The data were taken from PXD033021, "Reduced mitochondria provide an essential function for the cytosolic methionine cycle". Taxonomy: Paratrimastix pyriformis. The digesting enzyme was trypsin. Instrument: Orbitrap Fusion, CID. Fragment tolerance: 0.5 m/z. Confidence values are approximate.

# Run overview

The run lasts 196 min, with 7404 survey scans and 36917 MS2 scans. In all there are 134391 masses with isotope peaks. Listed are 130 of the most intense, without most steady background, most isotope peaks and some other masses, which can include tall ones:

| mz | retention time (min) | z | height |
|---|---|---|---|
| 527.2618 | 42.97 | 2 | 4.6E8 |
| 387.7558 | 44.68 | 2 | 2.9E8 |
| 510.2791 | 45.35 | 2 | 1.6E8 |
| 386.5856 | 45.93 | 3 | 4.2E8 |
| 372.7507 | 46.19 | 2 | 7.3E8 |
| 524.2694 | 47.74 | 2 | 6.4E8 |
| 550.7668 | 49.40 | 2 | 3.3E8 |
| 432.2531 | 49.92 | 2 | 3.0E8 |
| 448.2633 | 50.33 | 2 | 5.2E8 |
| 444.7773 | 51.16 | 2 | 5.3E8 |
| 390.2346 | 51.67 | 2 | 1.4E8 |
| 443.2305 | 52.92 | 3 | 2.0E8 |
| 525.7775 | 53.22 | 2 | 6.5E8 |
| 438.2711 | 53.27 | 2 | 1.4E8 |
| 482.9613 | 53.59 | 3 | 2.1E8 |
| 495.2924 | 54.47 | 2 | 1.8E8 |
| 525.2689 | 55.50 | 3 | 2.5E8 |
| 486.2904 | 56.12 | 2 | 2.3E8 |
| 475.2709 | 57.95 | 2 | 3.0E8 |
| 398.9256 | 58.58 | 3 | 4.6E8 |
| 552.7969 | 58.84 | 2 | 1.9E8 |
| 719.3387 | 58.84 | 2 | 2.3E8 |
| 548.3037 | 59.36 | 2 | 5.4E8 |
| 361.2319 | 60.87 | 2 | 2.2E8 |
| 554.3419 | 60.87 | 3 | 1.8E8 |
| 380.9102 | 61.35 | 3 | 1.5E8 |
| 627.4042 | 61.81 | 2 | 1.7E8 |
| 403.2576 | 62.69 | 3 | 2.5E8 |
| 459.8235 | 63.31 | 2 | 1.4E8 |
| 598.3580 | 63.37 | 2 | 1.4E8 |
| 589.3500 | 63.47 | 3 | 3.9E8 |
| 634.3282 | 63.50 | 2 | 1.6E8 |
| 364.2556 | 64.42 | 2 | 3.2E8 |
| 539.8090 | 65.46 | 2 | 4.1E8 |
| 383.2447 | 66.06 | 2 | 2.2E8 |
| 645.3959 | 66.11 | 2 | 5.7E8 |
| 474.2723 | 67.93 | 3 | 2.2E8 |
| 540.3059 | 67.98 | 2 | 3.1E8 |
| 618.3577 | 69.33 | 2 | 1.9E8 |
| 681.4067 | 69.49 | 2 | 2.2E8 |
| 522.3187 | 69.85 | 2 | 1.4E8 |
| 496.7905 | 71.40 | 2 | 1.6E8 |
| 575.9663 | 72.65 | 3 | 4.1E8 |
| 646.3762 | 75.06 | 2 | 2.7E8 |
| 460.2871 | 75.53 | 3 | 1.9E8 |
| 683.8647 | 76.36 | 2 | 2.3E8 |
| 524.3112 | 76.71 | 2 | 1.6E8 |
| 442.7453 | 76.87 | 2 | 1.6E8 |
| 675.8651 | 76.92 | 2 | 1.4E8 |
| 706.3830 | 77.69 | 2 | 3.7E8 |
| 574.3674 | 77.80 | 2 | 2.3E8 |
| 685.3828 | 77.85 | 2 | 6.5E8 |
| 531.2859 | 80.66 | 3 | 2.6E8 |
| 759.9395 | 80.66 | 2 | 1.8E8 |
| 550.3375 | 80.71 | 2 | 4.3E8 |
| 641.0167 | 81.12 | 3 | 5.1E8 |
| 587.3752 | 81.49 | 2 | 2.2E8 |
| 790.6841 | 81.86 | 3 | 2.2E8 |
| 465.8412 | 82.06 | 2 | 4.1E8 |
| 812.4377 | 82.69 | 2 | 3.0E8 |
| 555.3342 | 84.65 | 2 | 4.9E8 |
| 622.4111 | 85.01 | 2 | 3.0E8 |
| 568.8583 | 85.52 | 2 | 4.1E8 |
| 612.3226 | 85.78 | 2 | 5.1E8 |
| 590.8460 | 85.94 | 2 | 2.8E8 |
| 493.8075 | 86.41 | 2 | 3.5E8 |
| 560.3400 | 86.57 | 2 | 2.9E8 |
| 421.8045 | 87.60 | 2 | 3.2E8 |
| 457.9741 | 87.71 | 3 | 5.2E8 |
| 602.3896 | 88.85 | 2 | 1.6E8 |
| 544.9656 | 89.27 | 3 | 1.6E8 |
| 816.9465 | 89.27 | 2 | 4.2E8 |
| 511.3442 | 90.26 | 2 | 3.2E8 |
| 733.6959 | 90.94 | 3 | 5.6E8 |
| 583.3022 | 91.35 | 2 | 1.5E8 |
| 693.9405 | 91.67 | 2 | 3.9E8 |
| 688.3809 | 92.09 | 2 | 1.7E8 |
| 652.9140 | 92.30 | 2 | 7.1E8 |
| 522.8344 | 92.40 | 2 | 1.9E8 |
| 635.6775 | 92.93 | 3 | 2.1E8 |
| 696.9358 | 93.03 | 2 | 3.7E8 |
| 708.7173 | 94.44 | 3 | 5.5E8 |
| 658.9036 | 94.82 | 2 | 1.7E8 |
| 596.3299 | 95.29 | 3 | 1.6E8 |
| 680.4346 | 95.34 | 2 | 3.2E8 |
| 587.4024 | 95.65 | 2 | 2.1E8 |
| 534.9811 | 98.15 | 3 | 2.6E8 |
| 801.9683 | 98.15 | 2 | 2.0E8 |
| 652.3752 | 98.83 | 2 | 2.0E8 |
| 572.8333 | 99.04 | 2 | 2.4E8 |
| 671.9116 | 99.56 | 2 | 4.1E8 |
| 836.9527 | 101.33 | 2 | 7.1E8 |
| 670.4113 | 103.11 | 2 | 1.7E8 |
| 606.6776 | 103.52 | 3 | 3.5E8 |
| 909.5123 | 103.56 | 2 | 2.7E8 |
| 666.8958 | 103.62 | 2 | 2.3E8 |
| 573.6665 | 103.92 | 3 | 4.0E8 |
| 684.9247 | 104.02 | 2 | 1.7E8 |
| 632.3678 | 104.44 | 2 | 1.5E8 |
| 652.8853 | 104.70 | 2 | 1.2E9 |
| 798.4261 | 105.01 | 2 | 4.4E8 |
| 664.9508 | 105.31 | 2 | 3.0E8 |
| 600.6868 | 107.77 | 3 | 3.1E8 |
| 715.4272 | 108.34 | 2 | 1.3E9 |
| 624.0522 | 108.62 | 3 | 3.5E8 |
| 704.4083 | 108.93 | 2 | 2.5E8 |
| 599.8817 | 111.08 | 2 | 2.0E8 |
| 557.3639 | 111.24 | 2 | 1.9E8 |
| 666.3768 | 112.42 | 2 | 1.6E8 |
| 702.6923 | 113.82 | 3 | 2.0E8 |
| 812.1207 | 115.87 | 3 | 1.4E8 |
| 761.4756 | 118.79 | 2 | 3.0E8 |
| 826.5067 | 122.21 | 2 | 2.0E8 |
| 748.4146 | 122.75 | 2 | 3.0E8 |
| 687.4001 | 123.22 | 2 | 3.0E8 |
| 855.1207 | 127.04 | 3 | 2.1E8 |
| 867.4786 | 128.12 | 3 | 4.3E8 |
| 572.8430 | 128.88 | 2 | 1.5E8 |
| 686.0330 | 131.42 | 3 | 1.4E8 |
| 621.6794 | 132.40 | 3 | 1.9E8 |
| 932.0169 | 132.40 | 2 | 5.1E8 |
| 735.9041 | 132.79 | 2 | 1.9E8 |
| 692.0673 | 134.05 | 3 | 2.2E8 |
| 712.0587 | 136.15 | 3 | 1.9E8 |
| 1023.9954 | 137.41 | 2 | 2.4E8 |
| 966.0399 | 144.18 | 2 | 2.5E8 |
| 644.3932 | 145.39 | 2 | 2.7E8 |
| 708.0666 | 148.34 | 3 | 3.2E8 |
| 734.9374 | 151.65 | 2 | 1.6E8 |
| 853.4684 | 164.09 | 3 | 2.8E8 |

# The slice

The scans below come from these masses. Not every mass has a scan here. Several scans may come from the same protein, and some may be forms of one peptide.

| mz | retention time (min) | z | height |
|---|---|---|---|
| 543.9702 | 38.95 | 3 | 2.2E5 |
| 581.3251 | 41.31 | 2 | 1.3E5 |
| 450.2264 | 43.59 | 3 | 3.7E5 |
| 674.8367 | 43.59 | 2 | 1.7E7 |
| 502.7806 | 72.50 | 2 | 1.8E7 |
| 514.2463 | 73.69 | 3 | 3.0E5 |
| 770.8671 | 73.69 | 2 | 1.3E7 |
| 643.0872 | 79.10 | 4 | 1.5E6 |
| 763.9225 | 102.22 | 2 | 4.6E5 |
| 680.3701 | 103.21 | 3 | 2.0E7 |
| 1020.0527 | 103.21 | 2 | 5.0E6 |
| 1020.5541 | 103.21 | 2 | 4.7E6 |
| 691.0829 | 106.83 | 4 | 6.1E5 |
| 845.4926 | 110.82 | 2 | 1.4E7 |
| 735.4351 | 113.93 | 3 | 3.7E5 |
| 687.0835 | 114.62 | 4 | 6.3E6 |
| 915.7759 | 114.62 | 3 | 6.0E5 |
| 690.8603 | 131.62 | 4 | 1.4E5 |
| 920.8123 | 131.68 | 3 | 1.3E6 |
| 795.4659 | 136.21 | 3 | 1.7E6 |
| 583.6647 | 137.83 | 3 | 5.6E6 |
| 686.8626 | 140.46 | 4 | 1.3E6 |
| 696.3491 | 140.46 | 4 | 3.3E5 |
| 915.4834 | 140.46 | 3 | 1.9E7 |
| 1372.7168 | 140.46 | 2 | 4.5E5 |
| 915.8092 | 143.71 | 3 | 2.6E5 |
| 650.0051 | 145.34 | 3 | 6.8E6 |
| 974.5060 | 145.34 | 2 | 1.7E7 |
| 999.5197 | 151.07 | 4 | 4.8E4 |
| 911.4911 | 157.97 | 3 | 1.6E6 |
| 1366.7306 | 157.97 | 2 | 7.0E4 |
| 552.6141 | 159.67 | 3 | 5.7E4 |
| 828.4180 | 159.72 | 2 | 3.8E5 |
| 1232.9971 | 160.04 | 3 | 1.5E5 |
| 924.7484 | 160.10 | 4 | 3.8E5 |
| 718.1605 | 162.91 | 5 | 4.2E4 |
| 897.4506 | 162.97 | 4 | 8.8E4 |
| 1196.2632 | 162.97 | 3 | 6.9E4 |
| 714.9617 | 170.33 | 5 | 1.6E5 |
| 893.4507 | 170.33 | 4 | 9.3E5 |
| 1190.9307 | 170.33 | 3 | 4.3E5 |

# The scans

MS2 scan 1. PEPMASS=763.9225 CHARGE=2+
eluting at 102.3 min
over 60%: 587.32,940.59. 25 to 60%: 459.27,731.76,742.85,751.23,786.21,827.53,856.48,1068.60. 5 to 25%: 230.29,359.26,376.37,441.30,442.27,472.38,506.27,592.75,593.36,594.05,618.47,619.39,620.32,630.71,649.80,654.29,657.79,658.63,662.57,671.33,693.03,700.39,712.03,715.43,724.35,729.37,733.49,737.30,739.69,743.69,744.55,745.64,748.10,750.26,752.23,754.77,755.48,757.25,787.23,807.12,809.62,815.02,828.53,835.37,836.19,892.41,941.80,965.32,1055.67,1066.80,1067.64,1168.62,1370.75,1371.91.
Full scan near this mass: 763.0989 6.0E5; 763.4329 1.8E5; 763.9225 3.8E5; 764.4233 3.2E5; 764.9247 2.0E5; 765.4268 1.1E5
Explained peaks: b(3) at 587.32; y(9) at 940.59; b(6) at 856.48; b(8) at 1068.60; y(4) at 459.27; y(8) at 827.53; y(6) at 671.33; b(4) at 700.39; b(1) at 359.26; b(2) at 472.38; y(10) at 1055.67; y(11) at 1168.62; y(8) isotope at 828.53; y(4)-H2O at 441.30; a(5) at 729.37
Ranking:
1. [TMT6plex]-EIDIGVPDQVGR (confidence 99%)
From: Cell division control protein 48 E (PAPYR_6990, A0ABQ8UE22)

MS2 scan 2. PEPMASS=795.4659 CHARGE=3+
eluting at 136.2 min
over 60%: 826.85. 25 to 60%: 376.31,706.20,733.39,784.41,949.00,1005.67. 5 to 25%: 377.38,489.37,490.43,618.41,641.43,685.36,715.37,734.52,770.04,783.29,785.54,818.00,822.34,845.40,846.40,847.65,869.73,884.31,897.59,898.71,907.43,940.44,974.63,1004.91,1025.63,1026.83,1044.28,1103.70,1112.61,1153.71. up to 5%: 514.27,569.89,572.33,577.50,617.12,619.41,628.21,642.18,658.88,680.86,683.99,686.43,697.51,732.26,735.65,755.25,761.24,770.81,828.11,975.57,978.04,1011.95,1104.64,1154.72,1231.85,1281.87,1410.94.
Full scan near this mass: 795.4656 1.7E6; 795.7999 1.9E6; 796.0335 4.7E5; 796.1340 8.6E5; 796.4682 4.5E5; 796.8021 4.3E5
Explained peaks: b(12)++ at 826.85; y(1) at 376.31; y(4) at 733.39; b(14)++ at 949.00; b(5) at 784.41; b(10)++ at 706.20; y(2) at 489.37; y(5) at 846.40; b(6) at 897.59; b(7) at 1025.63; y(4) isotope at 734.52; b(5) isotope at 785.54; b(6) isotope at 898.71; y(13)++ at 907.43; y(3) at 618.41; b(15)++ at 1004.91; b(4) at 685.36; y(6) at 974.63; b(9)++ at 641.43; y(2) isotope at 490.43; b(8) at 1153.71; b(11)++ at 770.04; y(1) isotope at 377.38; y(4)-H2O at 715.37; y(7) at 1103.70; b(8)++ at 577.50; b(8) isotope at 1154.72; y(6) isotope at 975.57; y(3) isotope at 619.41; y(7) isotope at 1104.64; b(9) at 1281.87; b(10) at 1410.94; b(3) at 572.33; b(4) isotope at 686.43
Ranking:
1. [TMT6plex]-LTQLVLQQQEQIDELK[TMT6plex] (confidence 99%)
From: Thioredoxin domain-containing protein (PAPYR_4644, A0ABQ8UM47)

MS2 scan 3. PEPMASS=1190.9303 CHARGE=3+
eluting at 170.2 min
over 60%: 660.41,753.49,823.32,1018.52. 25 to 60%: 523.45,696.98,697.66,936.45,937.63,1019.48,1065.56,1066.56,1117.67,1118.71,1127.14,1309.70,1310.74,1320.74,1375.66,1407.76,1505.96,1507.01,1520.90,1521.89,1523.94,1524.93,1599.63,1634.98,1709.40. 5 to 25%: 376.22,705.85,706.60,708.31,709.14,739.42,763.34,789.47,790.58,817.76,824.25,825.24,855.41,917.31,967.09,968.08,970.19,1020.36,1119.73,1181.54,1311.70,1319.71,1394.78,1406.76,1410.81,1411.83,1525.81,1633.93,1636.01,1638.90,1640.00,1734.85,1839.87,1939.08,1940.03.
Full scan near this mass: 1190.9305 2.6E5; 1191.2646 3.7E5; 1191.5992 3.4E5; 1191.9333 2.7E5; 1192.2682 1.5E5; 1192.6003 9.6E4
Explained peaks: y(6) at 1018.52; b(5) at 823.32; y(3) at 660.41; y(7) at 1117.67; y(6) isotope at 1019.48; b(25)++ at 1524.93; y(24)++ at 1505.96; b(9) at 1309.70; b(7) at 1065.56; y(11) at 1520.90; b(9) isotope at 1310.74; y(2) at 523.45; b(6) at 936.45; b(11) at 1523.94; b(4) at 708.31; y(1) at 376.22; y(10) at 1406.76; b(12) isotope at 1640.00; y(4) at 789.47; y(9) at 1319.71; b(12) at 1638.90; y(5) at 917.31; b(10) isotope at 1411.83; y(15)++ at 967.09; b(10) at 1410.81; b(5) isotope at 824.25; b(13)++ at 855.41; b(10)++ at 705.85; y(12) at 1633.93; y(12)++ at 817.76
Ranking:
1. [TMT6plex]-MSLFDIEDETIDAEVLNSMAVTQEHFK[TMT6plex] (confidence 99%)
From: Cell division control protein 48 E (PAPYR_6990, A0ABQ8UE22)

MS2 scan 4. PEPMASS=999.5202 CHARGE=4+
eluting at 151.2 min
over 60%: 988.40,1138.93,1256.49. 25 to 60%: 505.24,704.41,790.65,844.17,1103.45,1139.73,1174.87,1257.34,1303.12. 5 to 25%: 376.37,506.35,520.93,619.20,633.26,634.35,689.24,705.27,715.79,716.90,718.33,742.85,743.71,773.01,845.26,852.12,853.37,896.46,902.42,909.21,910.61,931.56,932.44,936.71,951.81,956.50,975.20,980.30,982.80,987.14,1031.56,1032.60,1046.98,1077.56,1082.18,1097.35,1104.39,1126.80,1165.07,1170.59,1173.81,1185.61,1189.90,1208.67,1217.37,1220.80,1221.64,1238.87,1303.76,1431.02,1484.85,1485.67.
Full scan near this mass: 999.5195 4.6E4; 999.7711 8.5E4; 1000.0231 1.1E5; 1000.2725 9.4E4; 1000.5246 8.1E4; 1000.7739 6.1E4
Explained peaks: b(21)++ at 1256.49; y(24)++ at 1303.12; y(4) at 505.24; b(18)++ at 1103.45; b(9)++ at 619.20; y(14)++ at 742.85; b(20)++ at 1220.80; y(4) isotope at 506.35; y(6) at 689.24; b(19)++ at 1185.61; b(7)++ at 520.93; y(8) at 902.42; b(17)++ at 1046.98; y(14) at 1484.85; y(14) isotope at 1485.67; b(14)++ at 853.37
Ranking:
1. [TMT6plex]-VEVLVDRPVGPGEELC[Carbamidomethyl]LNYAAPGEALDNVALMAQR (confidence 90%)
From: Histone-lysine N-methyltransferase SETD3 (PAPYR_3915, A0ABQ8UM27)

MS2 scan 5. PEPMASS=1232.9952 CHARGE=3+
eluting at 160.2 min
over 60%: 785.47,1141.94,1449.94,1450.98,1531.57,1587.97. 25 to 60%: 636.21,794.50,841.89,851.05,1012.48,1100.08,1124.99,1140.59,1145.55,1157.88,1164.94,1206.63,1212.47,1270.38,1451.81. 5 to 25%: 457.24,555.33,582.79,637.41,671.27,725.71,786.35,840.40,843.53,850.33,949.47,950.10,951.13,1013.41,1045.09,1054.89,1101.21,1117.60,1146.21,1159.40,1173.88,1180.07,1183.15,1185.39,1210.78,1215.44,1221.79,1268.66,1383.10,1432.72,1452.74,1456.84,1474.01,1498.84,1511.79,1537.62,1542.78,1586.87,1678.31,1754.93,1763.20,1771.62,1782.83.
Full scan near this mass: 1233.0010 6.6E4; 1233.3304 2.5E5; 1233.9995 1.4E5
Explained peaks: y(11) isotope at 1450.98; y(11) at 1449.94; b(5) at 785.47; b(27)++ at 1587.97; b(26)++ at 1531.57; y(18)++ at 1100.08; b(8) at 1140.59; y(3) at 636.21; b(18)++ at 1124.99; b(13)++ at 851.05; b(7) at 1012.48; y(19)++ at 1157.88; b(5) isotope at 786.35; b(9) at 1268.66; y(20)++ at 1215.44; b(3) at 555.33; b(25)++ at 1474.01; y(12) at 1586.87; y(11)-NH3 at 1432.72; y(13)++ at 843.53; y(24)++ at 1456.84; b(7) isotope at 1013.41; y(28)++ at 1678.31; y(15)++ at 949.47; b(11) at 1498.84
Ranking:
1. [TMT6plex]-LLVDDNLQQDDN[Deamidated]SVVLVHPNTMAALDLFK[TMT6plex] (confidence 70%)
2. [TMT6plex]-LLVDDNLQQDDNSVVLVHPN[Deamidated]TMAALDLFK[TMT6plex] (confidence 10%)
3. something else (confidence 20%)
From: Cell division control protein 48 E (PAPYR_6990, A0ABQ8UE22), if the peptide is right

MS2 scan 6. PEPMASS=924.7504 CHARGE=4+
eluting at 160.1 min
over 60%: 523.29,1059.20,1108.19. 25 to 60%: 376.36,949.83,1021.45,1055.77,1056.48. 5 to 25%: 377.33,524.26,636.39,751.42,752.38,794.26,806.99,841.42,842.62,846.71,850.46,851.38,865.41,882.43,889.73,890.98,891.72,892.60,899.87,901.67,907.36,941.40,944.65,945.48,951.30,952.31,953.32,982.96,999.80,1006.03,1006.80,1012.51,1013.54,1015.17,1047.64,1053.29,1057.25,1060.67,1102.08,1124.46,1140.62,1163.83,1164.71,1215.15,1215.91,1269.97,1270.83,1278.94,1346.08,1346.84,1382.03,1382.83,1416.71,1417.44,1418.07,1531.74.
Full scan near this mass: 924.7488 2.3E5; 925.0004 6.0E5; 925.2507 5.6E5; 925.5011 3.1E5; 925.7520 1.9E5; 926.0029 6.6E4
Explained peaks: y(2) at 523.29; y(15)++ or b(15)++ at 949.83; b(17)++ at 1055.77; y(1) or y(4)++ at 376.36; y(2) isotope at 524.26; y(4) at 751.42; y(3) at 636.39; b(14)++ or y(14)++ at 899.87; b(14)-H2O++ or y(14)-H2O++ at 890.98; b(18)++ at 1124.46; y(4) isotope at 752.38; b(13)++ at 850.46; b(16)++ at 1006.03; b(8) at 1140.62; b(7) at 1012.51; y(21)++ at 1278.94; b(6)-NH3 at 882.43; b(24)++ at 1416.71
Ranking:
1. [TMT6plex]-LLVDDNLQQDDNSVVLVHPNTMAALDLFK[TMT6plex] (confidence 90%)
From: Cell division control protein 48 E (PAPYR_6990, A0ABQ8UE22)

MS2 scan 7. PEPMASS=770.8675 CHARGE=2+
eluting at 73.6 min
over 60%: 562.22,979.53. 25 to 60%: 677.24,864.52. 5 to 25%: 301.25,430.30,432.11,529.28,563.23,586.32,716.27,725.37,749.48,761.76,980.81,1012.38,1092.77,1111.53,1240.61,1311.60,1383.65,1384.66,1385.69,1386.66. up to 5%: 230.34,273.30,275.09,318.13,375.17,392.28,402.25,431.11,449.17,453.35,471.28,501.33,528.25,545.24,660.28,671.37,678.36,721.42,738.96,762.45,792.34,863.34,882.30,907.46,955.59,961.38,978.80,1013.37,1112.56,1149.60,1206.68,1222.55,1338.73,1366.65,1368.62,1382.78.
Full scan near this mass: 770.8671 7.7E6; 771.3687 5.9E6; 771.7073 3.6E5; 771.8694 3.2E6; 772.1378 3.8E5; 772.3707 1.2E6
Explained peaks: y(5) at 562.22; b(7) at 979.53; b(6) at 864.52; y(6) at 677.24; b(2) at 430.30; y(9) at 1012.38; y(10) at 1111.53; b(8) at 1092.77; b(3) at 529.28; b(5) at 749.48; y(11) at 1240.61; b(4) at 586.32; y(5) isotope at 563.23; b(1) at 301.25; y(4)-NH3 at 432.11; a(2) at 402.25; b(10) at 1206.68; y(5)-NH3 at 545.24; b(9) at 1149.60; y(4) at 449.17; y(7) at 792.34; a(3) at 501.33; b(11) at 1366.65; y(8) at 955.59; y(6) isotope at 678.36; y(9) isotope at 1013.37; a(5) at 721.42; y(6)-NH3 at 660.28; y(10) isotope at 1112.56; a(1) at 273.30; y(3)-NH3 at 375.17; y(3) at 392.28
Ranking:
1. [TMT6plex]-AEVGYDDIGGC[Carbamidomethyl]R (confidence 99%)
From: Cell division control protein 48 E (PAPYR_6990, A0ABQ8UE22)

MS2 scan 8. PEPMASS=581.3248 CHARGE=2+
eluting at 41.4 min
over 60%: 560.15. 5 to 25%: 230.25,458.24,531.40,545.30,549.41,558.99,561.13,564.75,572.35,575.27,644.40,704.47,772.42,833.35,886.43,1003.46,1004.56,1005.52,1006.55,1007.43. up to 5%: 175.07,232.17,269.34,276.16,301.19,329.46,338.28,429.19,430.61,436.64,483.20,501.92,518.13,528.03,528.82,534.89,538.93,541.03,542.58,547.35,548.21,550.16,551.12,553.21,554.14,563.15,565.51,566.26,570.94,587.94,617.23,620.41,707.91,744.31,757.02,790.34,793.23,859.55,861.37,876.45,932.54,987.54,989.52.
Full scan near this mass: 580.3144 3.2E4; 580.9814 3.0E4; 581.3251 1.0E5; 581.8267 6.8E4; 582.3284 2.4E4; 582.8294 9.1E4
Explained peaks: p-H2O++ at 572.35; b(3) at 545.30; b(5) at 772.42; y(7) at 833.35; b(4) at 644.40; b(2) at 458.24; y(6) at 704.47; b(6) at 859.55; b(7) at 987.54; a(1) at 301.19; y(1) at 175.07
Ranking:
1. [TMT6plex]-VESVQSQR (confidence 99%)
From: Uncharacterized protein (PAPYR_5867, A0ABQ8UGU5)

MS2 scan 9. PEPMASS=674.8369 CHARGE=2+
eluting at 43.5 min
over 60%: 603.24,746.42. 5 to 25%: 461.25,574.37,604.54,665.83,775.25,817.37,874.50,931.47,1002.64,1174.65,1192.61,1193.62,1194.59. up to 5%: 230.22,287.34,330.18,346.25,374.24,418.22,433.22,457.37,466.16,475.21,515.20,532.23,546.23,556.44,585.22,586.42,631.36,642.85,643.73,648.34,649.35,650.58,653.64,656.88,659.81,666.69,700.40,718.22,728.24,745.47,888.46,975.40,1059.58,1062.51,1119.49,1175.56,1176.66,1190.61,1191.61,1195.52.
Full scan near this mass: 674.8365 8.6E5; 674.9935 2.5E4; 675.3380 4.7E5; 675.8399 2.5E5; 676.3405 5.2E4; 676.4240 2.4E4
Explained peaks: b(6) at 746.42; y(7) at 603.24; b(12) at 1174.65; p-H2O++ at 665.83; b(10) at 1002.64; b(4) at 574.37; b(8) at 874.50; y(9) at 775.25; b(9) at 931.47; b(3) at 461.25; b(7) at 817.37; b(5) at 631.36; y(10) at 888.46; b(12) isotope at 1175.56; y(11) at 975.40; y(12) at 1062.51; b(2) at 374.24; y(6) at 532.23; y(3)-NH3 at 330.18; b(11) at 1059.58; a(2) at 346.25; y(4) at 418.22; y(5) at 475.21
Ranking:
1. [TMT6plex]-GSSLGDAGGAGDR (confidence 99%)
From: Cell division control protein 48 E (PAPYR_6990, A0ABQ8UE22)

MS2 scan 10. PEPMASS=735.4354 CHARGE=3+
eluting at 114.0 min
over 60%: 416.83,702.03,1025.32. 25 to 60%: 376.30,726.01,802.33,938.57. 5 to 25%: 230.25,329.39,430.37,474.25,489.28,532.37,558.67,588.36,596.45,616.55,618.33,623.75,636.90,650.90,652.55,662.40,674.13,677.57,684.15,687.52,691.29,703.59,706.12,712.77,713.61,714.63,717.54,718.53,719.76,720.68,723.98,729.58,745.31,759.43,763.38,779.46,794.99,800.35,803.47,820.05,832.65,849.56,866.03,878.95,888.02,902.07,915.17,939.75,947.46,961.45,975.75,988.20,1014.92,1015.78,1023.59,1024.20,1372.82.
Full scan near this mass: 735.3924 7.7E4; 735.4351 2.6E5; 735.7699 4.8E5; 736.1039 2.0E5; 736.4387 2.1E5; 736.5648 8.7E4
Explained peaks: y(9)++ at 702.03; b(5) at 802.33; y(13)++ at 938.57; y(1) at 376.30; b(11) at 1372.82; y(8)++ at 652.55; b(13)++ at 915.17; y(11)++ at 794.99; y(12)++ at 888.02; y(10)++ at 759.43; b(3) at 616.55; b(2) at 430.37; b(1) at 329.39; b(5) isotope at 803.47; p-H2O+++ at 729.58; b(4) at 687.52; y(3) at 832.65; a(3) at 588.36
Ranking:
1. [TMT6plex]-VTWADVGGLEDVK[TMT6plex]K[TMT6plex] (confidence 99%)
From: Cell division control protein 48 E (PAPYR_6990, A0ABQ8UE22)

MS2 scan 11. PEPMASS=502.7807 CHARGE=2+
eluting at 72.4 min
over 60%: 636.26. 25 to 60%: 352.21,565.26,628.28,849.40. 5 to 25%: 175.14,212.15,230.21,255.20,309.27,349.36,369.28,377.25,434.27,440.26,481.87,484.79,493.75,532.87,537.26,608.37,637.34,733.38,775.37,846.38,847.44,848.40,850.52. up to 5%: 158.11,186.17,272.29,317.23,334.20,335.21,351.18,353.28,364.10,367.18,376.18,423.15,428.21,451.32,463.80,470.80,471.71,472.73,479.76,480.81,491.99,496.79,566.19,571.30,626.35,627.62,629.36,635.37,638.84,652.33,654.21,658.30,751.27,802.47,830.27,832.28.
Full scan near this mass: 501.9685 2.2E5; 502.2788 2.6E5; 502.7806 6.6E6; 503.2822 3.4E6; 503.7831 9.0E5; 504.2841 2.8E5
Explained peaks: b(4) at 636.26; y(3)-NH3 at 352.21; y(6) at 628.28; b(3) at 565.26; b(1) at 377.25; p-H2O++ at 493.75; y(3) at 369.28; b(5) at 733.38; y(4) at 440.26; a(1) at 349.36; a(4) at 608.37; b(4) isotope at 637.34; y(1) at 175.14; b(2) at 434.27; y(2)-NH3 at 255.20; a(3) at 537.26; y(5) at 571.30; b(3) isotope at 566.19; y(3)-H2O at 351.18; y(6) isotope at 629.36; y(3)-NH3 isotope at 353.28
Ranking:
1. [TMT6plex]-FGMAPPR (confidence 99%)
From: Cell division control protein 48 E (PAPYR_6990, A0ABQ8UE22)

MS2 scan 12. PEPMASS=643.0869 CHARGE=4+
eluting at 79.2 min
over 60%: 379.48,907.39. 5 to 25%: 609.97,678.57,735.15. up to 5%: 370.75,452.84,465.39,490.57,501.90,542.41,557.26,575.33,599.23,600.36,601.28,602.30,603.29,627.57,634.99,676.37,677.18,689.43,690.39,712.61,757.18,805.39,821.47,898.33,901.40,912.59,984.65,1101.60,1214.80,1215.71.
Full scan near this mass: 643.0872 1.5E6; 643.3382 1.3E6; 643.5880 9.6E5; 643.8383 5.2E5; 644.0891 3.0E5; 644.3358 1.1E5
Explained peaks: y(4)++ at 379.48; b(14)++ at 907.39; y(9)++ at 678.57; y(10)++ at 735.15; y(8)++ at 609.97; y(12)+++ at 557.26; b(3) at 602.30; b(4) at 689.43; b(6) at 901.40; y(10)+++ at 490.57; b(3) isotope at 603.29; b(4) isotope at 690.39
Ranking:
1. [TMT6plex]-C[Carbamidomethyl]IVSPDTVIHC[Carbamidomethyl]EGDPQK[TMT6plex]R (confidence 90%)
From: Cell division control protein 48 E (PAPYR_6990, A0ABQ8UE22)

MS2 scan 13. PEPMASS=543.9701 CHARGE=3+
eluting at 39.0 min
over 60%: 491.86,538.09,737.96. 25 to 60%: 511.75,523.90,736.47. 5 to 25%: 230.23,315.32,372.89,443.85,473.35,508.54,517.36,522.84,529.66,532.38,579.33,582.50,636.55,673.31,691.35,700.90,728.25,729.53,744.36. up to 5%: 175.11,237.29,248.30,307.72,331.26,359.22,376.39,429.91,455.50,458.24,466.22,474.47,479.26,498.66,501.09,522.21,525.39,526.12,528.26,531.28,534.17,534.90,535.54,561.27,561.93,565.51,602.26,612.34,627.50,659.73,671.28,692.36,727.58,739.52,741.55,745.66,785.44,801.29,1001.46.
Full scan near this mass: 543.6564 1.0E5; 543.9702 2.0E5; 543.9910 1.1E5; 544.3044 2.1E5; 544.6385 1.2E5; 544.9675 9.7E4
Explained peaks: p-H2O+++ at 538.09; y(11)++ at 636.55; y(2) at 473.35; b(6) at 744.36; b(10)++ at 579.33; a(3) at 517.36; y(6)++ at 443.85; b(5) at 673.31; y(1) at 376.39; b(9) at 1001.46; b(7) at 801.29; y(2) isotope at 474.47; b(4) at 602.26; y(7)++ at 479.26; a(1) at 331.26
Ranking:
1. [TMT6plex]-EGEGAAGAERPK[TMT6plex] (confidence 99%)
From: Histone-lysine N-methyltransferase SETD3 (PAPYR_3915, A0ABQ8UM27)

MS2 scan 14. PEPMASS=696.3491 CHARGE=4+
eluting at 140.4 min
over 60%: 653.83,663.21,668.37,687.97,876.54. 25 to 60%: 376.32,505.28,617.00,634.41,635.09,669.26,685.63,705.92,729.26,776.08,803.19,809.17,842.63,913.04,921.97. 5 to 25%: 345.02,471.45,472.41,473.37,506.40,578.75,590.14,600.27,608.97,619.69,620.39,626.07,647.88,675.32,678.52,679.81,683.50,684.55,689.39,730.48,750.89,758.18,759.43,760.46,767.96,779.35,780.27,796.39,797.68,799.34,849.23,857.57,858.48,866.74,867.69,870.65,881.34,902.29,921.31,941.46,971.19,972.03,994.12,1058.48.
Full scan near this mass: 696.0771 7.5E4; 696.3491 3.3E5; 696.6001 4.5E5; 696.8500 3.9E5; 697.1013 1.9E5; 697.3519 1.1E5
Explained peaks: y(3) at 668.37; b(4) at 729.26; y(10)++ at 776.08; y(1) at 376.32; y(2) at 505.28; b(10)-H2O++ at 705.92; b(5) at 842.63; y(13)++ at 971.19; y(11)++ at 857.57; y(4) at 796.39; b(14)++ at 994.12; b(3) at 600.27; y(12)++ at 921.31; b(6) at 941.46; y(2) isotope at 506.40
Ranking:
1. [TMT6plex]-ELQELVQYPVMYPEQYEK[TMT6plex] with a calcium ion in place of two protons (+37.947 Da) (unlocalised) (confidence 90%)
From: Cell division control protein 48 E (PAPYR_6990, A0ABQ8UE22)

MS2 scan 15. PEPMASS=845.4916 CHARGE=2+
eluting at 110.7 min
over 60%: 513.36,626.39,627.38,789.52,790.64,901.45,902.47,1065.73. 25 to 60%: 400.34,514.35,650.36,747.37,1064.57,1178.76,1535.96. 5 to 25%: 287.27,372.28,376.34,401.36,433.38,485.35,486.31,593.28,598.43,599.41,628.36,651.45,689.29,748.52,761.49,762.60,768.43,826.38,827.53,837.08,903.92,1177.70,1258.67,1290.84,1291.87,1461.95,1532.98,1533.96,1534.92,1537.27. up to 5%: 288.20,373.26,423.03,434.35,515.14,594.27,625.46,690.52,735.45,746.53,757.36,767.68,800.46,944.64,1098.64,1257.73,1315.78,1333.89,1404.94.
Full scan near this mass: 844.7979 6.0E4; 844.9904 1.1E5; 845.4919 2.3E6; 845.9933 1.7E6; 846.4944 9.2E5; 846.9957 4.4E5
Explained peaks: y(7) at 901.45; b(4) at 626.39; b(5) at 789.52; b(3) at 513.36; y(8) at 1064.57; b(2) at 400.34; b(3) isotope at 514.35; y(5) at 747.37; y(4) at 650.36; y(9) at 1177.70; a(2) at 372.28; a(5) at 761.49; a(3) at 485.35; b(1) at 287.27; a(4) at 598.43; y(2) at 433.38; b(2) isotope at 401.36; y(4) isotope at 651.45; y(3) at 593.28; y(6)-NH3 at 827.53; y(10) at 1290.84; y(1) at 376.34; y(6)++ at 423.03; y(2) isotope at 434.35; y(3) isotope at 594.27; b(10) at 1257.73
Ranking:
1. [TMT6plex]-GLLLYGPPGC[Carbamidomethyl]GK[TMT6plex] (confidence 60%)
2. [TMT6plex]-GILLYGPPGC[Carbamidomethyl]GK[TMT6plex] (confidence 35%)
From: Cell division control protein 48 E (PAPYR_6990, A0ABQ8UE22)

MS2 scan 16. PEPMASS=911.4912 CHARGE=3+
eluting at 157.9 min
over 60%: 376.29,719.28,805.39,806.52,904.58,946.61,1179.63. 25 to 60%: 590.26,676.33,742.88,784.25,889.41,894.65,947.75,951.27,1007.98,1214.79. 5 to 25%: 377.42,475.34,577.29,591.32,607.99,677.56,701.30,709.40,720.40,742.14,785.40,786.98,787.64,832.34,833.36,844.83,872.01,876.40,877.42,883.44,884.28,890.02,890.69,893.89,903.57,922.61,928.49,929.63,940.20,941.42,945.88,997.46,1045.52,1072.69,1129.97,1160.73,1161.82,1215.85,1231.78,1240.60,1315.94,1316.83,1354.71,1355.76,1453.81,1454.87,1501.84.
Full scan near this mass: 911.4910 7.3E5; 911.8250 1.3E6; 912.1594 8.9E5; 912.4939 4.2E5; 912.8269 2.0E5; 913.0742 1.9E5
Explained peaks: b(5) at 805.39; b(6) at 904.58; y(7) at 946.61; y(1) at 376.29; y(4) at 719.28; y(3) at 590.26; y(7) isotope at 947.75; b(17)++ at 1007.98; y(6) at 889.41; b(9) at 1214.79; b(16)++ at 951.27; b(4) at 676.33; y(2) at 475.34; b(12)++ at 786.98; b(9) isotope at 1215.85; b(14)++ at 893.89; y(4) isotope at 720.40; b(3) at 577.29; y(5) at 832.34; y(3) isotope at 591.32; y(1) isotope at 377.42; y(9) at 1160.73; b(19)++ at 1129.97; b(13)++ at 844.83; b(15)++ at 922.61; y(10) at 1231.78; y(5) isotope at 833.36; y(7)-H2O at 928.49; y(9) isotope at 1161.82; y(11)++ at 709.40; b(11) at 1501.84; y(8) at 1045.52
Ranking:
1. [TMT6plex]-EFAVEVPNVTWADVGGLEDVK[TMT6plex] (confidence 99%)
From: Cell division control protein 48 E (PAPYR_6990, A0ABQ8UE22)

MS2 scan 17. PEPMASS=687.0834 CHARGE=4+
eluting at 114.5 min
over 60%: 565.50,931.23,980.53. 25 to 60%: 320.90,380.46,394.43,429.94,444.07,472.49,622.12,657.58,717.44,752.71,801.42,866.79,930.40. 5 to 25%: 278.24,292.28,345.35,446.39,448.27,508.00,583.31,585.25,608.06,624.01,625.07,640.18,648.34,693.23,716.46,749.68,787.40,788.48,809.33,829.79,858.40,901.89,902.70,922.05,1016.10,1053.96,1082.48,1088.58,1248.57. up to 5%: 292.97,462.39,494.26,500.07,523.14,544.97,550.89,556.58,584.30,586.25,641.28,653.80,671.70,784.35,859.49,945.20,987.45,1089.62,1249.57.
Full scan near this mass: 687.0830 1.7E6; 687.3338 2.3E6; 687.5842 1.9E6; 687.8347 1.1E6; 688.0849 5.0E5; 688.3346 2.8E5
Explained peaks: b(9)++ at 565.50; b(5)++ or y(6)++ at 394.43; y(17)++ at 930.40; y(13)++ at 752.71; b(11)++ at 657.58; b(6)++ at 444.07; b(4)++ at 320.90; b(10)++ at 622.12; y(15)++ at 866.79; b(7)++ at 472.49; y(7)++ at 429.94; y(22)+++ at 801.42; y(14)++ at 809.33; b(12)++ at 693.23; y(6) or b(5) at 787.40; y(20)++ at 1082.48; y(5) at 716.46; y(4) at 585.25; b(8)++ at 508.00; y(10)++ at 625.07; b(1) at 345.35; b(13)++ at 749.68; b(3)++ at 292.28; y(7) at 858.40; b(4) at 640.18; y(16)++ at 901.89; b(3) at 583.31; y(3) at 448.27; y(9) at 1088.58; b(2) at 446.39; y(10) at 1248.57; y(4) isotope at 586.25; y(9)++ at 544.97; y(7) isotope at 859.49; y(8)++ at 494.26; y(8) at 987.45; b(3) isotope at 584.30; y(9) isotope at 1089.62; y(10) isotope at 1249.57; b(4) isotope at 641.28
Ranking:
1. [TMT6plex]-DTHGFVGADLAALC[Carbamidomethyl]TEAAMHC[Carbamidomethyl]IR (confidence 99%)
From: Cell division control protein 48 E (PAPYR_6990, A0ABQ8UE22)

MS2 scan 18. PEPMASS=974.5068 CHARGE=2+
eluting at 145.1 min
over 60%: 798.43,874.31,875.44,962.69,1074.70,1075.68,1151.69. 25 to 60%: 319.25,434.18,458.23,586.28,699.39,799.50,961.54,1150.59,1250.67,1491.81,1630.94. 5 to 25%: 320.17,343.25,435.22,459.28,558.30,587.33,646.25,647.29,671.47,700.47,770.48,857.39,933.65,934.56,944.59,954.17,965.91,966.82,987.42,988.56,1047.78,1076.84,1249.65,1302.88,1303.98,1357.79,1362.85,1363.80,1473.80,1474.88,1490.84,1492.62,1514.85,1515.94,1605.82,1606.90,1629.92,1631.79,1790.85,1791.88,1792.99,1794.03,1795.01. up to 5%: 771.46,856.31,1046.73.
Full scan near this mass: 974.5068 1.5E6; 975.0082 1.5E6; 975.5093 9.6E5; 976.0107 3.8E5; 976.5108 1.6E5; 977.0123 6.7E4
Explained peaks: y(8) at 874.31; b(7) at 1074.70; b(5) at 798.43; b(6) at 961.54; b(2) at 458.23; b(4) at 699.39; y(3) at 319.25; b(5) isotope at 799.50; b(3) at 586.28; y(10) at 1150.59; y(4) at 434.18; b(4) isotope at 700.47; y(11) at 1249.65; y(6) at 646.25; y(9) at 987.42; b(3) isotope at 587.33; y(13) at 1490.84; b(2) isotope at 459.28; b(12) at 1629.92; a(4) at 671.47; b(9) at 1302.88; y(6) isotope at 647.29; b(1) at 343.25; a(6) at 933.65; y(4) isotope at 435.22; b(11) at 1514.85; y(8)-NH3 at 857.39; a(3) at 558.30; a(5) at 770.48; b(6)-NH3 at 944.59; y(14) at 1605.82; y(8)-H2O at 856.31; a(7) at 1046.73
Ranking:
1. [TMT6plex]-LDQLVYIPMPDDGSR (confidence 99%)
From: Cell division control protein 48 E (PAPYR_6990, A0ABQ8UE22)

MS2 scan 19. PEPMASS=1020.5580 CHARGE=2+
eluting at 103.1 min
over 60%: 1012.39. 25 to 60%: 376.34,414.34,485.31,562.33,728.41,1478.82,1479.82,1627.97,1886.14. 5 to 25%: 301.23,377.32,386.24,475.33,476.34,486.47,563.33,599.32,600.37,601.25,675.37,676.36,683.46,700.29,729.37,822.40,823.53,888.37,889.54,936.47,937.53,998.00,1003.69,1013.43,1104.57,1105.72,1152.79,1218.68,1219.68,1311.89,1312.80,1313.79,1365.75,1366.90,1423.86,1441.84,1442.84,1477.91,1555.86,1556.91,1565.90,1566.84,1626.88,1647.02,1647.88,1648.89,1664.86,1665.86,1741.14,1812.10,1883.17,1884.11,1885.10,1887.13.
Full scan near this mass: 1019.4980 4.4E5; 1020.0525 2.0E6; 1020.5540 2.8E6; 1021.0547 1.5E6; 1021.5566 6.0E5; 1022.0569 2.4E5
Explained peaks: p-NH3++ at 1012.39; y(1) at 376.34; y(3) at 562.33; b(2) at 414.34; b(11) at 1478.82; b(3) at 485.31; b(5) at 728.41; b(13)-NH3 at 1647.88; y(12) at 1626.88; b(10) at 1365.75; y(11) at 1555.86; b(10) isotope at 1366.90; b(12) isotope at 1566.84; b(1) at 301.23; y(9) at 1312.80; y(11) isotope at 1556.91; y(2) at 475.33; b(12) at 1565.90; b(4) at 599.32; b(9) at 1218.68; y(4) at 675.37; y(1) isotope at 377.32; y(10) at 1441.84; y(5) at 822.40; y(6) at 936.47; a(2) at 386.24; b(3) isotope at 486.47; b(13)-NH3 isotope at 1648.89; y(8) at 1152.79; b(6) at 888.37; b(13) at 1664.86; b(8) at 1104.57; y(10)-H2O at 1423.86
Ranking:
1. [TMT6plex]-AIANEC[Carbamidomethyl]Q[Deamidated]SNFLSVK[TMT6plex] (confidence 50%)
2. [TMT6plex]-AIANEC[Carbamidomethyl]QSN[Deamidated]FLSVK[TMT6plex] (confidence 35%)
3. [TMT6plex]-AIAN[Deamidated]EC[Carbamidomethyl]QSNFLSVK[TMT6plex] (confidence 5%)
From: Cell division control protein 48 E (PAPYR_6990, A0ABQ8UE22)

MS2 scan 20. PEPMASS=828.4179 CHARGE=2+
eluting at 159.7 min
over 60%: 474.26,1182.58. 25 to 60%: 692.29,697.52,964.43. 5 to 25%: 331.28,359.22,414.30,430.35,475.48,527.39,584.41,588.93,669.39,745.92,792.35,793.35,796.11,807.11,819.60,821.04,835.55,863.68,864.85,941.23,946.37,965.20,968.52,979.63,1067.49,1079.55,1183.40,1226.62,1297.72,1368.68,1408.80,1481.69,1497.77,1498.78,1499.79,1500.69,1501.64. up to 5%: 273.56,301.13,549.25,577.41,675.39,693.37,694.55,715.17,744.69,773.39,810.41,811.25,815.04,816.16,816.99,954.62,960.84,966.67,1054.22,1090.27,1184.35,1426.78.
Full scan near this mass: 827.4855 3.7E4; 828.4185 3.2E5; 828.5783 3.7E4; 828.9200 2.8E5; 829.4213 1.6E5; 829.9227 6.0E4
Explained peaks: b(8) at 1182.58; y(3) at 474.26; b(4) at 692.29; y(7) at 964.43; b(6) at 968.52; p-H2O++ at 819.60; y(10) at 1297.72; y(8) at 1079.55; b(10) at 1481.69; b(8) isotope at 1183.40; b(7) at 1067.49; b(1) at 359.22; b(9) at 1368.68; y(9) at 1226.62; a(1) at 331.28; a(5) at 793.35; y(6) at 835.55; b(2) at 430.35; b(3) at 577.41; a(3) at 549.25; b(4) isotope at 693.37
Ranking:
1. [TMT6plex]-EAFDEFVDWLR (confidence 99%)
From: Histone-lysine N-methyltransferase SETD3 (PAPYR_3915, A0ABQ8UM27)

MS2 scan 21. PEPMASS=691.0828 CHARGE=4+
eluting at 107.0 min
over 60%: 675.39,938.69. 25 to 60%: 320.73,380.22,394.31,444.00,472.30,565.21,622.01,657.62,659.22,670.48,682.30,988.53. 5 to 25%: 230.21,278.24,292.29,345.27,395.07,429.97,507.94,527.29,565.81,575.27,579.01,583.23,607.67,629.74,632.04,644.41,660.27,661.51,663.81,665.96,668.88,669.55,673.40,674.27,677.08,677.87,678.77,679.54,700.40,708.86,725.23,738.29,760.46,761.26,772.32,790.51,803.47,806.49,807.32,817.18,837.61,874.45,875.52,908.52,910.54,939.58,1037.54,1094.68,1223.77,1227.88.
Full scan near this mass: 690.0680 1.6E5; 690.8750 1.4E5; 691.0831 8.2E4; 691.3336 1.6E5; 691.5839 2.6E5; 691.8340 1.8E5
Relative to scan 17, this peptide measures about 16.00 Da heavier. Recurring here: scan 17's b(3), b(3)++, b(4)++, b(6)++, b(7)++, b(8)++, b(10)++ and b(11)++. Moved by the same mass, divided by the ion's charge: scan 17's y(13)++ to 760.46, y(14)++ to 817.18, y(17)++ to 938.69, y(22)+++ to 806.49.
Explained peaks: y(17)++ at 938.69; b(11)++ at 657.62; y(18)+++ at 659.22; b(6)++ at 444.00; b(5)++ at 394.31; b(4)++ at 320.73; b(3)-H2O or b(9)++ at 565.21; b(10)++ at 622.01; b(7)++ at 472.30; y(13)++ at 760.46; b(1) at 345.27; y(14)++ at 817.18; y(7) or y(15)++ at 874.45; y(22)+++ at 806.49; y(12)++ at 725.23; b(3) at 583.23; b(8)++ at 507.94; y(6) at 803.47; b(20)+++ at 772.32; b(3)++ at 292.29
Ranking:
1. [TMT6plex]-DTHGFVGADLAALC[Carbamidomethyl]TEAAM[Oxidation]HC[Carbamidomethyl]IR (confidence 99%)
From: Cell division control protein 48 E (PAPYR_6990, A0ABQ8UE22)

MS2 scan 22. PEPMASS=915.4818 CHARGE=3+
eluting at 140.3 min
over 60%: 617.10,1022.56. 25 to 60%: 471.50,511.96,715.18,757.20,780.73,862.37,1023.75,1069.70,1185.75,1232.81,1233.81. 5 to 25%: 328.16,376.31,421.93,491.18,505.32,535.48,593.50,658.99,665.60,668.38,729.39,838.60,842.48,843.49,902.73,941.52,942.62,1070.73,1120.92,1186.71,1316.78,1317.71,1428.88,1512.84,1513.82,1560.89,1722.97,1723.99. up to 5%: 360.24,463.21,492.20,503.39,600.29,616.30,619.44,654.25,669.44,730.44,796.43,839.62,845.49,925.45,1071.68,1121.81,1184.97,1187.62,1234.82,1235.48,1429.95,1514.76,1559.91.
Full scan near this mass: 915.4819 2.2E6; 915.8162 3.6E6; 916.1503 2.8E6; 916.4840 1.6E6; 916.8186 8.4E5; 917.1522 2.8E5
Against scan 14, this peptide measures about 37.94 Da lighter. Recurring here: that scan's b(3), b(4), b(5), b(6), y(1), y(2), y(3) and y(4). Shifted by that mass, divided by the ion's charge: scan 14's y(10)++ to 757.20, y(11)++ to 838.60, y(12)++ to 902.73.
Explained peaks: y(6) at 1022.56; b(8)++ at 617.10; b(11)++ at 780.73; y(10)++ at 757.20; y(6) isotope at 1023.75; b(10)++ at 715.18; b(8) at 1232.81; b(12)++ at 862.37; b(8) isotope at 1233.81; b(7) at 1069.70; y(7) at 1185.75; y(6)++ at 511.96; b(6)++ at 471.50; y(11)++ at 838.60; y(7)++ at 593.50; y(7) isotope at 1186.71; b(6) at 941.52; y(10) isotope at 1513.82; b(7) isotope at 1070.73; y(10) at 1512.84; b(5) at 842.48; b(6) isotope at 942.62; y(3) at 668.38; b(4) at 729.39; y(8)++ at 658.99; b(7)++ at 535.48; y(12)++ at 902.73; b(16)++ at 1120.92; y(2) at 505.32; b(9)++ at 665.60; b(5)++ at 421.93; y(8) at 1316.78; b(5) isotope at 843.49; y(8) isotope at 1317.71; b(12) at 1722.97; y(1) at 376.31; b(10) at 1428.88; b(11) isotope at 1560.89; b(10) isotope at 1429.95; b(11) at 1559.91; y(4) at 796.43; y(5)++ at 463.21; y(3) isotope at 669.44; b(3) at 600.29; b(4) isotope at 730.44; y(5) at 925.45
Ranking:
1. [TMT6plex]-ELQELVQYPVMYPEQYEK[TMT6plex] (confidence 99%)
From: Cell division control protein 48 E (PAPYR_6990, A0ABQ8UE22)

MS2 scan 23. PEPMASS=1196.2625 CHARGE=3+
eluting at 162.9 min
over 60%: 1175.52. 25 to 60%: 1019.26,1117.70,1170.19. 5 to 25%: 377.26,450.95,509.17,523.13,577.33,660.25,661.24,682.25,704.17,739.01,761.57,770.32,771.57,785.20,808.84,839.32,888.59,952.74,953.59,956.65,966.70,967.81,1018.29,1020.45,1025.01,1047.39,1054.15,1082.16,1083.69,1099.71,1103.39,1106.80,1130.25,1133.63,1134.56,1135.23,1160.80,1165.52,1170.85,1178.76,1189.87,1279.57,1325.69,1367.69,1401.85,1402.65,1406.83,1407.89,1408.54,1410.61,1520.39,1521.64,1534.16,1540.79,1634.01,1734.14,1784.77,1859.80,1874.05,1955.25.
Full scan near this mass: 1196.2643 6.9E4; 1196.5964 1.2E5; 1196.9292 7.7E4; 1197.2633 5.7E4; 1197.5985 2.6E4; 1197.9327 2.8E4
Against scan 3, the neutral mass is about 16.00 Da heavier. Shared peaks include scan 3's y(7), y(10) and y(12). Moved by the same mass: scan 3's b(5) to 839.32, b(6) to 952.74, b(9) to 1325.69.
Explained peaks: y(7) at 1117.70; b(17)-H2O++ at 1082.16; y(10)++ at 704.17; y(8)-H2O at 1170.85; b(6) at 952.74; y(7)-H2O at 1099.71; y(10) at 1406.83; b(1) at 377.26; y(12) at 1634.01; y(16)++ or b(16)-H2O++ at 1025.01; y(10) isotope at 1407.89; y(4)-H2O at 771.57; b(3) at 577.33; b(9) at 1325.69; b(5) at 839.32; b(6) isotope at 953.59; b(8)-H2O at 1178.76
Ranking:
1. [TMT6plex]-M[Oxidation]SLFDIEDETIDAEVLNSMAVTQEHFK[TMT6plex] (confidence 99%)
From: Cell division control protein 48 E (PAPYR_6990, A0ABQ8UE22)

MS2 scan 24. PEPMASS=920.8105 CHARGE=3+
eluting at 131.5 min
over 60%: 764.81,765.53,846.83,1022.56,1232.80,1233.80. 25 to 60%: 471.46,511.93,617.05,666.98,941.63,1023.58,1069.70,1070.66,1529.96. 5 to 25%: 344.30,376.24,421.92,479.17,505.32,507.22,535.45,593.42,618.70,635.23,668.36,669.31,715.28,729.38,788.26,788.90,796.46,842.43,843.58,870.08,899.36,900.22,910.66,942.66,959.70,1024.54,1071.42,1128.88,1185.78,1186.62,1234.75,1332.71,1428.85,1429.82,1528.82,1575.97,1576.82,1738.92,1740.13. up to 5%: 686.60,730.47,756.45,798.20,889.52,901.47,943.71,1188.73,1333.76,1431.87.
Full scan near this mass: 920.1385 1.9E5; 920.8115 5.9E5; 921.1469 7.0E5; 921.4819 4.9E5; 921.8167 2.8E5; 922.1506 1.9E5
Compared with scan 22, the neutral mass is about 15.99 Da heavier. Recurring here: that scan's y(1), y(2), y(3), y(4), y(6), y(6)++, y(7) and y(7)++. Shifted by that mass, divided by the ion's charge: that scan's b(11) to 1575.97, b(11)++ to 788.90, b(12) to 1738.92, b(12)++ to 870.08, b(16)++ to 1128.88.
Explained peaks: y(11)++ at 846.83; b(8) at 1232.80; y(10)++ at 764.81; y(6) at 1022.56; b(8) isotope at 1233.80; b(7) at 1069.70; b(8)++ at 617.05; y(6)++ at 511.93; y(6) isotope at 1023.58; b(6) at 941.63; b(7) isotope at 1070.66; b(6)++ at 471.46; y(8)++ at 666.98; b(5) at 842.43; y(12)++ at 910.66; y(10) at 1528.82; y(7) at 1185.78; y(3) at 668.36; b(6) isotope at 942.66; b(4) at 729.38; y(7) isotope at 1186.62; y(7)++ at 593.42; b(11)++ at 788.90; b(12)++ at 870.08; b(5) isotope at 843.58; y(2) at 505.32; b(5)++ at 421.92; b(10) at 1428.85; y(1) at 376.24; b(12) at 1738.92; y(8) at 1332.71; b(7)++ at 535.45; y(3) isotope at 669.31; y(4) at 796.46; b(16)++ at 1128.88; b(11) at 1575.97; b(11) isotope at 1576.82; b(10)++ at 715.28; y(12)-H2O++ at 901.47; y(8) isotope at 1333.76; b(4) isotope at 730.47; y(9) at 1431.87
Ranking:
1. [TMT6plex]-ELQELVQYPVM[Oxidation]YPEQYEK[TMT6plex] (confidence 99%)
From: Cell division control protein 48 E (PAPYR_6990, A0ABQ8UE22)

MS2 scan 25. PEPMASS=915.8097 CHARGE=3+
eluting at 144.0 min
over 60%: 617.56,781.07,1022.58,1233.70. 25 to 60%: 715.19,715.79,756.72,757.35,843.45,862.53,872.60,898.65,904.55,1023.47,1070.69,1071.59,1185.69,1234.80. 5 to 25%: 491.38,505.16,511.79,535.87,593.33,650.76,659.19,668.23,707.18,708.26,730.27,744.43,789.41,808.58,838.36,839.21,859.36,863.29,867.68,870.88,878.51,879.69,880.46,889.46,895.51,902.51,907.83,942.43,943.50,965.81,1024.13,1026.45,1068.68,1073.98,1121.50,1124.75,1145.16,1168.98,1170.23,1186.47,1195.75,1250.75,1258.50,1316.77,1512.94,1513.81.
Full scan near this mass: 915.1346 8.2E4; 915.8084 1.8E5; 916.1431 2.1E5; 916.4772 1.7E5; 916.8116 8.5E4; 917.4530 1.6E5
Against scan 22, the neutral mass is about 0.98 Da heavier. The peaks in common include scan 22's y(6), y(6)++, y(7), y(7)++, y(8), y(10), y(10)++ and y(11)++.
Explained peaks: y(6) at 1022.58; b(11)++ at 781.07; b(8) at 1233.70; b(8)++ at 617.56; y(6) isotope at 1023.47; y(10)++ at 756.72; b(7) at 1070.69; b(10)++ at 715.79; b(8) isotope at 1234.80; b(12)++ at 862.53; y(7) at 1185.69; b(5) at 843.45; y(8) at 1316.77; y(11)++ at 838.36; y(6)++ at 511.79; y(7)++ at 593.33; y(10) at 1512.94
Ranking:
1. [TMT6plex]-ELQ[Deamidated]ELVQYPVMYPEQYEK[TMT6plex] (confidence 95%)
From: Cell division control protein 48 E (PAPYR_6990, A0ABQ8UE22)

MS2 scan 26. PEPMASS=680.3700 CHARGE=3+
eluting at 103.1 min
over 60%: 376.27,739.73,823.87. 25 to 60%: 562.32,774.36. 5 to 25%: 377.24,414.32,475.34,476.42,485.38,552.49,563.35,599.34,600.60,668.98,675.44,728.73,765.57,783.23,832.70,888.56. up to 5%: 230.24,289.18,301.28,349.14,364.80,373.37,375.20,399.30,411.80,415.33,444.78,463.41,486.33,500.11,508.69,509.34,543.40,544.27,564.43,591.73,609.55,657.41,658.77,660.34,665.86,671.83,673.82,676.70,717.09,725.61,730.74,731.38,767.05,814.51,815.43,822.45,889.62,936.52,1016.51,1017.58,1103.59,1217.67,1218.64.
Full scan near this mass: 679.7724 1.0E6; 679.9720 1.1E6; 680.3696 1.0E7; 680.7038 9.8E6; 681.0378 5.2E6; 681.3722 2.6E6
Explained peaks: b(13)-H2O++ at 823.87; y(1) at 376.27; b(11)++ at 739.73; y(3) at 562.32; b(12)-H2O++ at 774.36; b(12)++ at 783.23; y(2) at 475.34; y(4) at 675.44; b(13)++ at 832.70; y(1) isotope at 377.24; y(3) isotope at 563.35; b(9)-H2O++ at 600.60; b(8)++ at 552.49; b(2) at 414.32; b(6) at 888.56; b(4) at 599.34; b(3) at 485.38; y(2) isotope at 476.42; y(5) at 822.45; b(7) at 1016.51; b(7)++ at 508.69; y(4)-H2O at 657.41; b(8)-H2O++ at 543.40; b(9) at 1217.67; b(7) isotope at 1017.58; b(9) isotope at 1218.64; b(1) at 301.28; b(8) at 1103.59; b(6) isotope at 889.62; b(3) isotope at 486.33; b(2) isotope at 415.33
Ranking:
1. [TMT6plex]-AIANEC[Carbamidomethyl]QSNFLSVK[TMT6plex] (confidence 99%)
From: Cell division control protein 48 E (PAPYR_6990, A0ABQ8UE22)

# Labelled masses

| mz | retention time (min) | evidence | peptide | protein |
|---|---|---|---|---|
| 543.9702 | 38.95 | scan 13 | [TMT6plex]-EGEGAAGAERPK[TMT6plex] | Histone-lysine N-methyltransferase SETD3 (A0ABQ8UM27) |
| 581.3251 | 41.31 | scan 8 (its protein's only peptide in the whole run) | [TMT6plex]-VESVQSQR | Uncharacterized protein (A0ABQ8UGU5) (rests on one peptide) |
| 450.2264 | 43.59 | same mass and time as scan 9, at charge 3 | [TMT6plex]-GSSLGDAGGAGDR | Cell division control protein 48 E (A0ABQ8UE22) |
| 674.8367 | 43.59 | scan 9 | [TMT6plex]-GSSLGDAGGAGDR | Cell division control protein 48 E (A0ABQ8UE22) |
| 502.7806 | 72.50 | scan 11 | [TMT6plex]-FGMAPPR | Cell division control protein 48 E (A0ABQ8UE22) |
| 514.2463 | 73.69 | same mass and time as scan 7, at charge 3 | [TMT6plex]-AEVGYDDIGGC[Carbamidomethyl]R | Cell division control protein 48 E (A0ABQ8UE22) |
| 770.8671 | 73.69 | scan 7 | [TMT6plex]-AEVGYDDIGGC[Carbamidomethyl]R | Cell division control protein 48 E (A0ABQ8UE22) |
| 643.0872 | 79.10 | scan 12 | [TMT6plex]-C[Carbamidomethyl]IVSPDTVIHC[Carbamidomethyl]EGDPQK[TMT6plex]R | Cell division control protein 48 E (A0ABQ8UE22) |
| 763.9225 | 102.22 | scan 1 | [TMT6plex]-EIDIGVPDQVGR | Cell division control protein 48 E (A0ABQ8UE22) |
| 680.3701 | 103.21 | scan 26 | [TMT6plex]-AIANEC[Carbamidomethyl]QSNFLSVK[TMT6plex] | Cell division control protein 48 E (A0ABQ8UE22) |
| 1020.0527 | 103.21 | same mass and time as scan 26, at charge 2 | [TMT6plex]-AIANEC[Carbamidomethyl]QSNFLSVK[TMT6plex] | Cell division control protein 48 E (A0ABQ8UE22) |
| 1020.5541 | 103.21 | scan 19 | [TMT6plex]-AIANEC[Carbamidomethyl]Q[Deamidated]SNFLSVK[TMT6plex] (uncertain) | Cell division control protein 48 E (A0ABQ8UE22) |
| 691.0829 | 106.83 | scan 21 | [TMT6plex]-DTHGFVGADLAALC[Carbamidomethyl]TEAAM[Oxidation]HC[Carbamidomethyl]IR | Cell division control protein 48 E (A0ABQ8UE22) |
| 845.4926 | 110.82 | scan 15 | [TMT6plex]-GLLLYGPPGC[Carbamidomethyl]GK[TMT6plex] (I or L uncertain) | Cell division control protein 48 E (A0ABQ8UE22) |
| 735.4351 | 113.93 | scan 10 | [TMT6plex]-VTWADVGGLEDVK[TMT6plex]K[TMT6plex] | Cell division control protein 48 E (A0ABQ8UE22) |
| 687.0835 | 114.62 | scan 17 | [TMT6plex]-DTHGFVGADLAALC[Carbamidomethyl]TEAAMHC[Carbamidomethyl]IR | Cell division control protein 48 E (A0ABQ8UE22) |
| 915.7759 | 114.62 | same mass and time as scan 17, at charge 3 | [TMT6plex]-DTHGFVGADLAALC[Carbamidomethyl]TEAAMHC[Carbamidomethyl]IR | Cell division control protein 48 E (A0ABQ8UE22) |
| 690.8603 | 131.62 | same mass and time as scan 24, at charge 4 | [TMT6plex]-ELQELVQYPVM[Oxidation]YPEQYEK[TMT6plex] | Cell division control protein 48 E (A0ABQ8UE22) |
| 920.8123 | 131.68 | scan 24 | [TMT6plex]-ELQELVQYPVM[Oxidation]YPEQYEK[TMT6plex] | Cell division control protein 48 E (A0ABQ8UE22) |
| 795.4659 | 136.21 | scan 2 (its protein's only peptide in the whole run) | [TMT6plex]-LTQLVLQQQEQIDELK[TMT6plex] | Thioredoxin domain-containing protein (A0ABQ8UM47) (rests on one peptide) |
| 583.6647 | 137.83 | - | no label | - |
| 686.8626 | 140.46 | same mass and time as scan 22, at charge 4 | [TMT6plex]-ELQELVQYPVMYPEQYEK[TMT6plex] | Cell division control protein 48 E (A0ABQ8UE22) |
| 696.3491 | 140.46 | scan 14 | [TMT6plex]-ELQELVQYPVMYPEQYEK[TMT6plex] and a calcium ion in place of two protons (+37.947 Da), position not fixed by the fragments | Cell division control protein 48 E (A0ABQ8UE22) |
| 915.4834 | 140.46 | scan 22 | [TMT6plex]-ELQELVQYPVMYPEQYEK[TMT6plex] | Cell division control protein 48 E (A0ABQ8UE22) |
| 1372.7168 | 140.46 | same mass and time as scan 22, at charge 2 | [TMT6plex]-ELQELVQYPVMYPEQYEK[TMT6plex] | Cell division control protein 48 E (A0ABQ8UE22) |
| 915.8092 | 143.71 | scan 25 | [TMT6plex]-ELQ[Deamidated]ELVQYPVMYPEQYEK[TMT6plex] | Cell division control protein 48 E (A0ABQ8UE22) |
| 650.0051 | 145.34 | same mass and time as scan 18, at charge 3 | [TMT6plex]-LDQLVYIPMPDDGSR | Cell division control protein 48 E (A0ABQ8UE22) |
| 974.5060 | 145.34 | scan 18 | [TMT6plex]-LDQLVYIPMPDDGSR | Cell division control protein 48 E (A0ABQ8UE22) |
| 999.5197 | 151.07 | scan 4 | [TMT6plex]-VEVLVDRPVGPGEELC[Carbamidomethyl]LNYAAPGEALDNVALMAQR | Histone-lysine N-methyltransferase SETD3 (A0ABQ8UM27) |
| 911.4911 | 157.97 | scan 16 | [TMT6plex]-EFAVEVPNVTWADVGGLEDVK[TMT6plex] | Cell division control protein 48 E (A0ABQ8UE22) |
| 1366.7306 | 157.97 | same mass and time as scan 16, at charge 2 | [TMT6plex]-EFAVEVPNVTWADVGGLEDVK[TMT6plex] | Cell division control protein 48 E (A0ABQ8UE22) |
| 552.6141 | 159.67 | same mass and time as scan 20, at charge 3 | [TMT6plex]-EAFDEFVDWLR | Histone-lysine N-methyltransferase SETD3 (A0ABQ8UM27) |
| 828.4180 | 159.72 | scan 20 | [TMT6plex]-EAFDEFVDWLR | Histone-lysine N-methyltransferase SETD3 (A0ABQ8UM27) |
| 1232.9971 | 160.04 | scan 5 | [TMT6plex]-LLVDDNLQQDDN[Deamidated]SVVLVHPNTMAALDLFK[TMT6plex] (uncertain) | Cell division control protein 48 E (A0ABQ8UE22), if the peptide is right |
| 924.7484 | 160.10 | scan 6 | [TMT6plex]-LLVDDNLQQDDNSVVLVHPNTMAALDLFK[TMT6plex] | Cell division control protein 48 E (A0ABQ8UE22) |
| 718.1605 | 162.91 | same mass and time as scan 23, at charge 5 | [TMT6plex]-M[Oxidation]SLFDIEDETIDAEVLNSMAVTQEHFK[TMT6plex] | Cell division control protein 48 E (A0ABQ8UE22) |
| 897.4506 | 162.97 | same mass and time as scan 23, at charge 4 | [TMT6plex]-M[Oxidation]SLFDIEDETIDAEVLNSMAVTQEHFK[TMT6plex] | Cell division control protein 48 E (A0ABQ8UE22) |
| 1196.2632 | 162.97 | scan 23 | [TMT6plex]-M[Oxidation]SLFDIEDETIDAEVLNSMAVTQEHFK[TMT6plex] | Cell division control protein 48 E (A0ABQ8UE22) |
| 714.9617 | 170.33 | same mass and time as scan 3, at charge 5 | [TMT6plex]-MSLFDIEDETIDAEVLNSMAVTQEHFK[TMT6plex] | Cell division control protein 48 E (A0ABQ8UE22) |
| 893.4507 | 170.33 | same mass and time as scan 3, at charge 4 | [TMT6plex]-MSLFDIEDETIDAEVLNSMAVTQEHFK[TMT6plex] | Cell division control protein 48 E (A0ABQ8UE22) |
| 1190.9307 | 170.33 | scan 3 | [TMT6plex]-MSLFDIEDETIDAEVLNSMAVTQEHFK[TMT6plex] | Cell division control protein 48 E (A0ABQ8UE22) |

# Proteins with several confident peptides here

- Scans 1, 3, 6, 7, 9, 10, 11, 12, 14, 15, 16, 17, 18, 19, 21, 22, 23, 24, 25 and 26: 14 peptides of Cell division control protein 48 E (PAPYR_6990, A0ABQ8UE22). These scans cover residues 94-122, 243-260, 265-276, 306-317, 432-443, 468-490, 493-519, 532-578, 596-609, 653-665 and 705-719 of its 864 residues. Scan 5 may belong here too.
- Scans 4, 13 and 20: 3 peptides of Histone-lysine N-methyltransferase SETD3 (PAPYR_3915, A0ABQ8UM27). These scans cover residues 5-15, 252-263 and 848-882 of its 948 residues.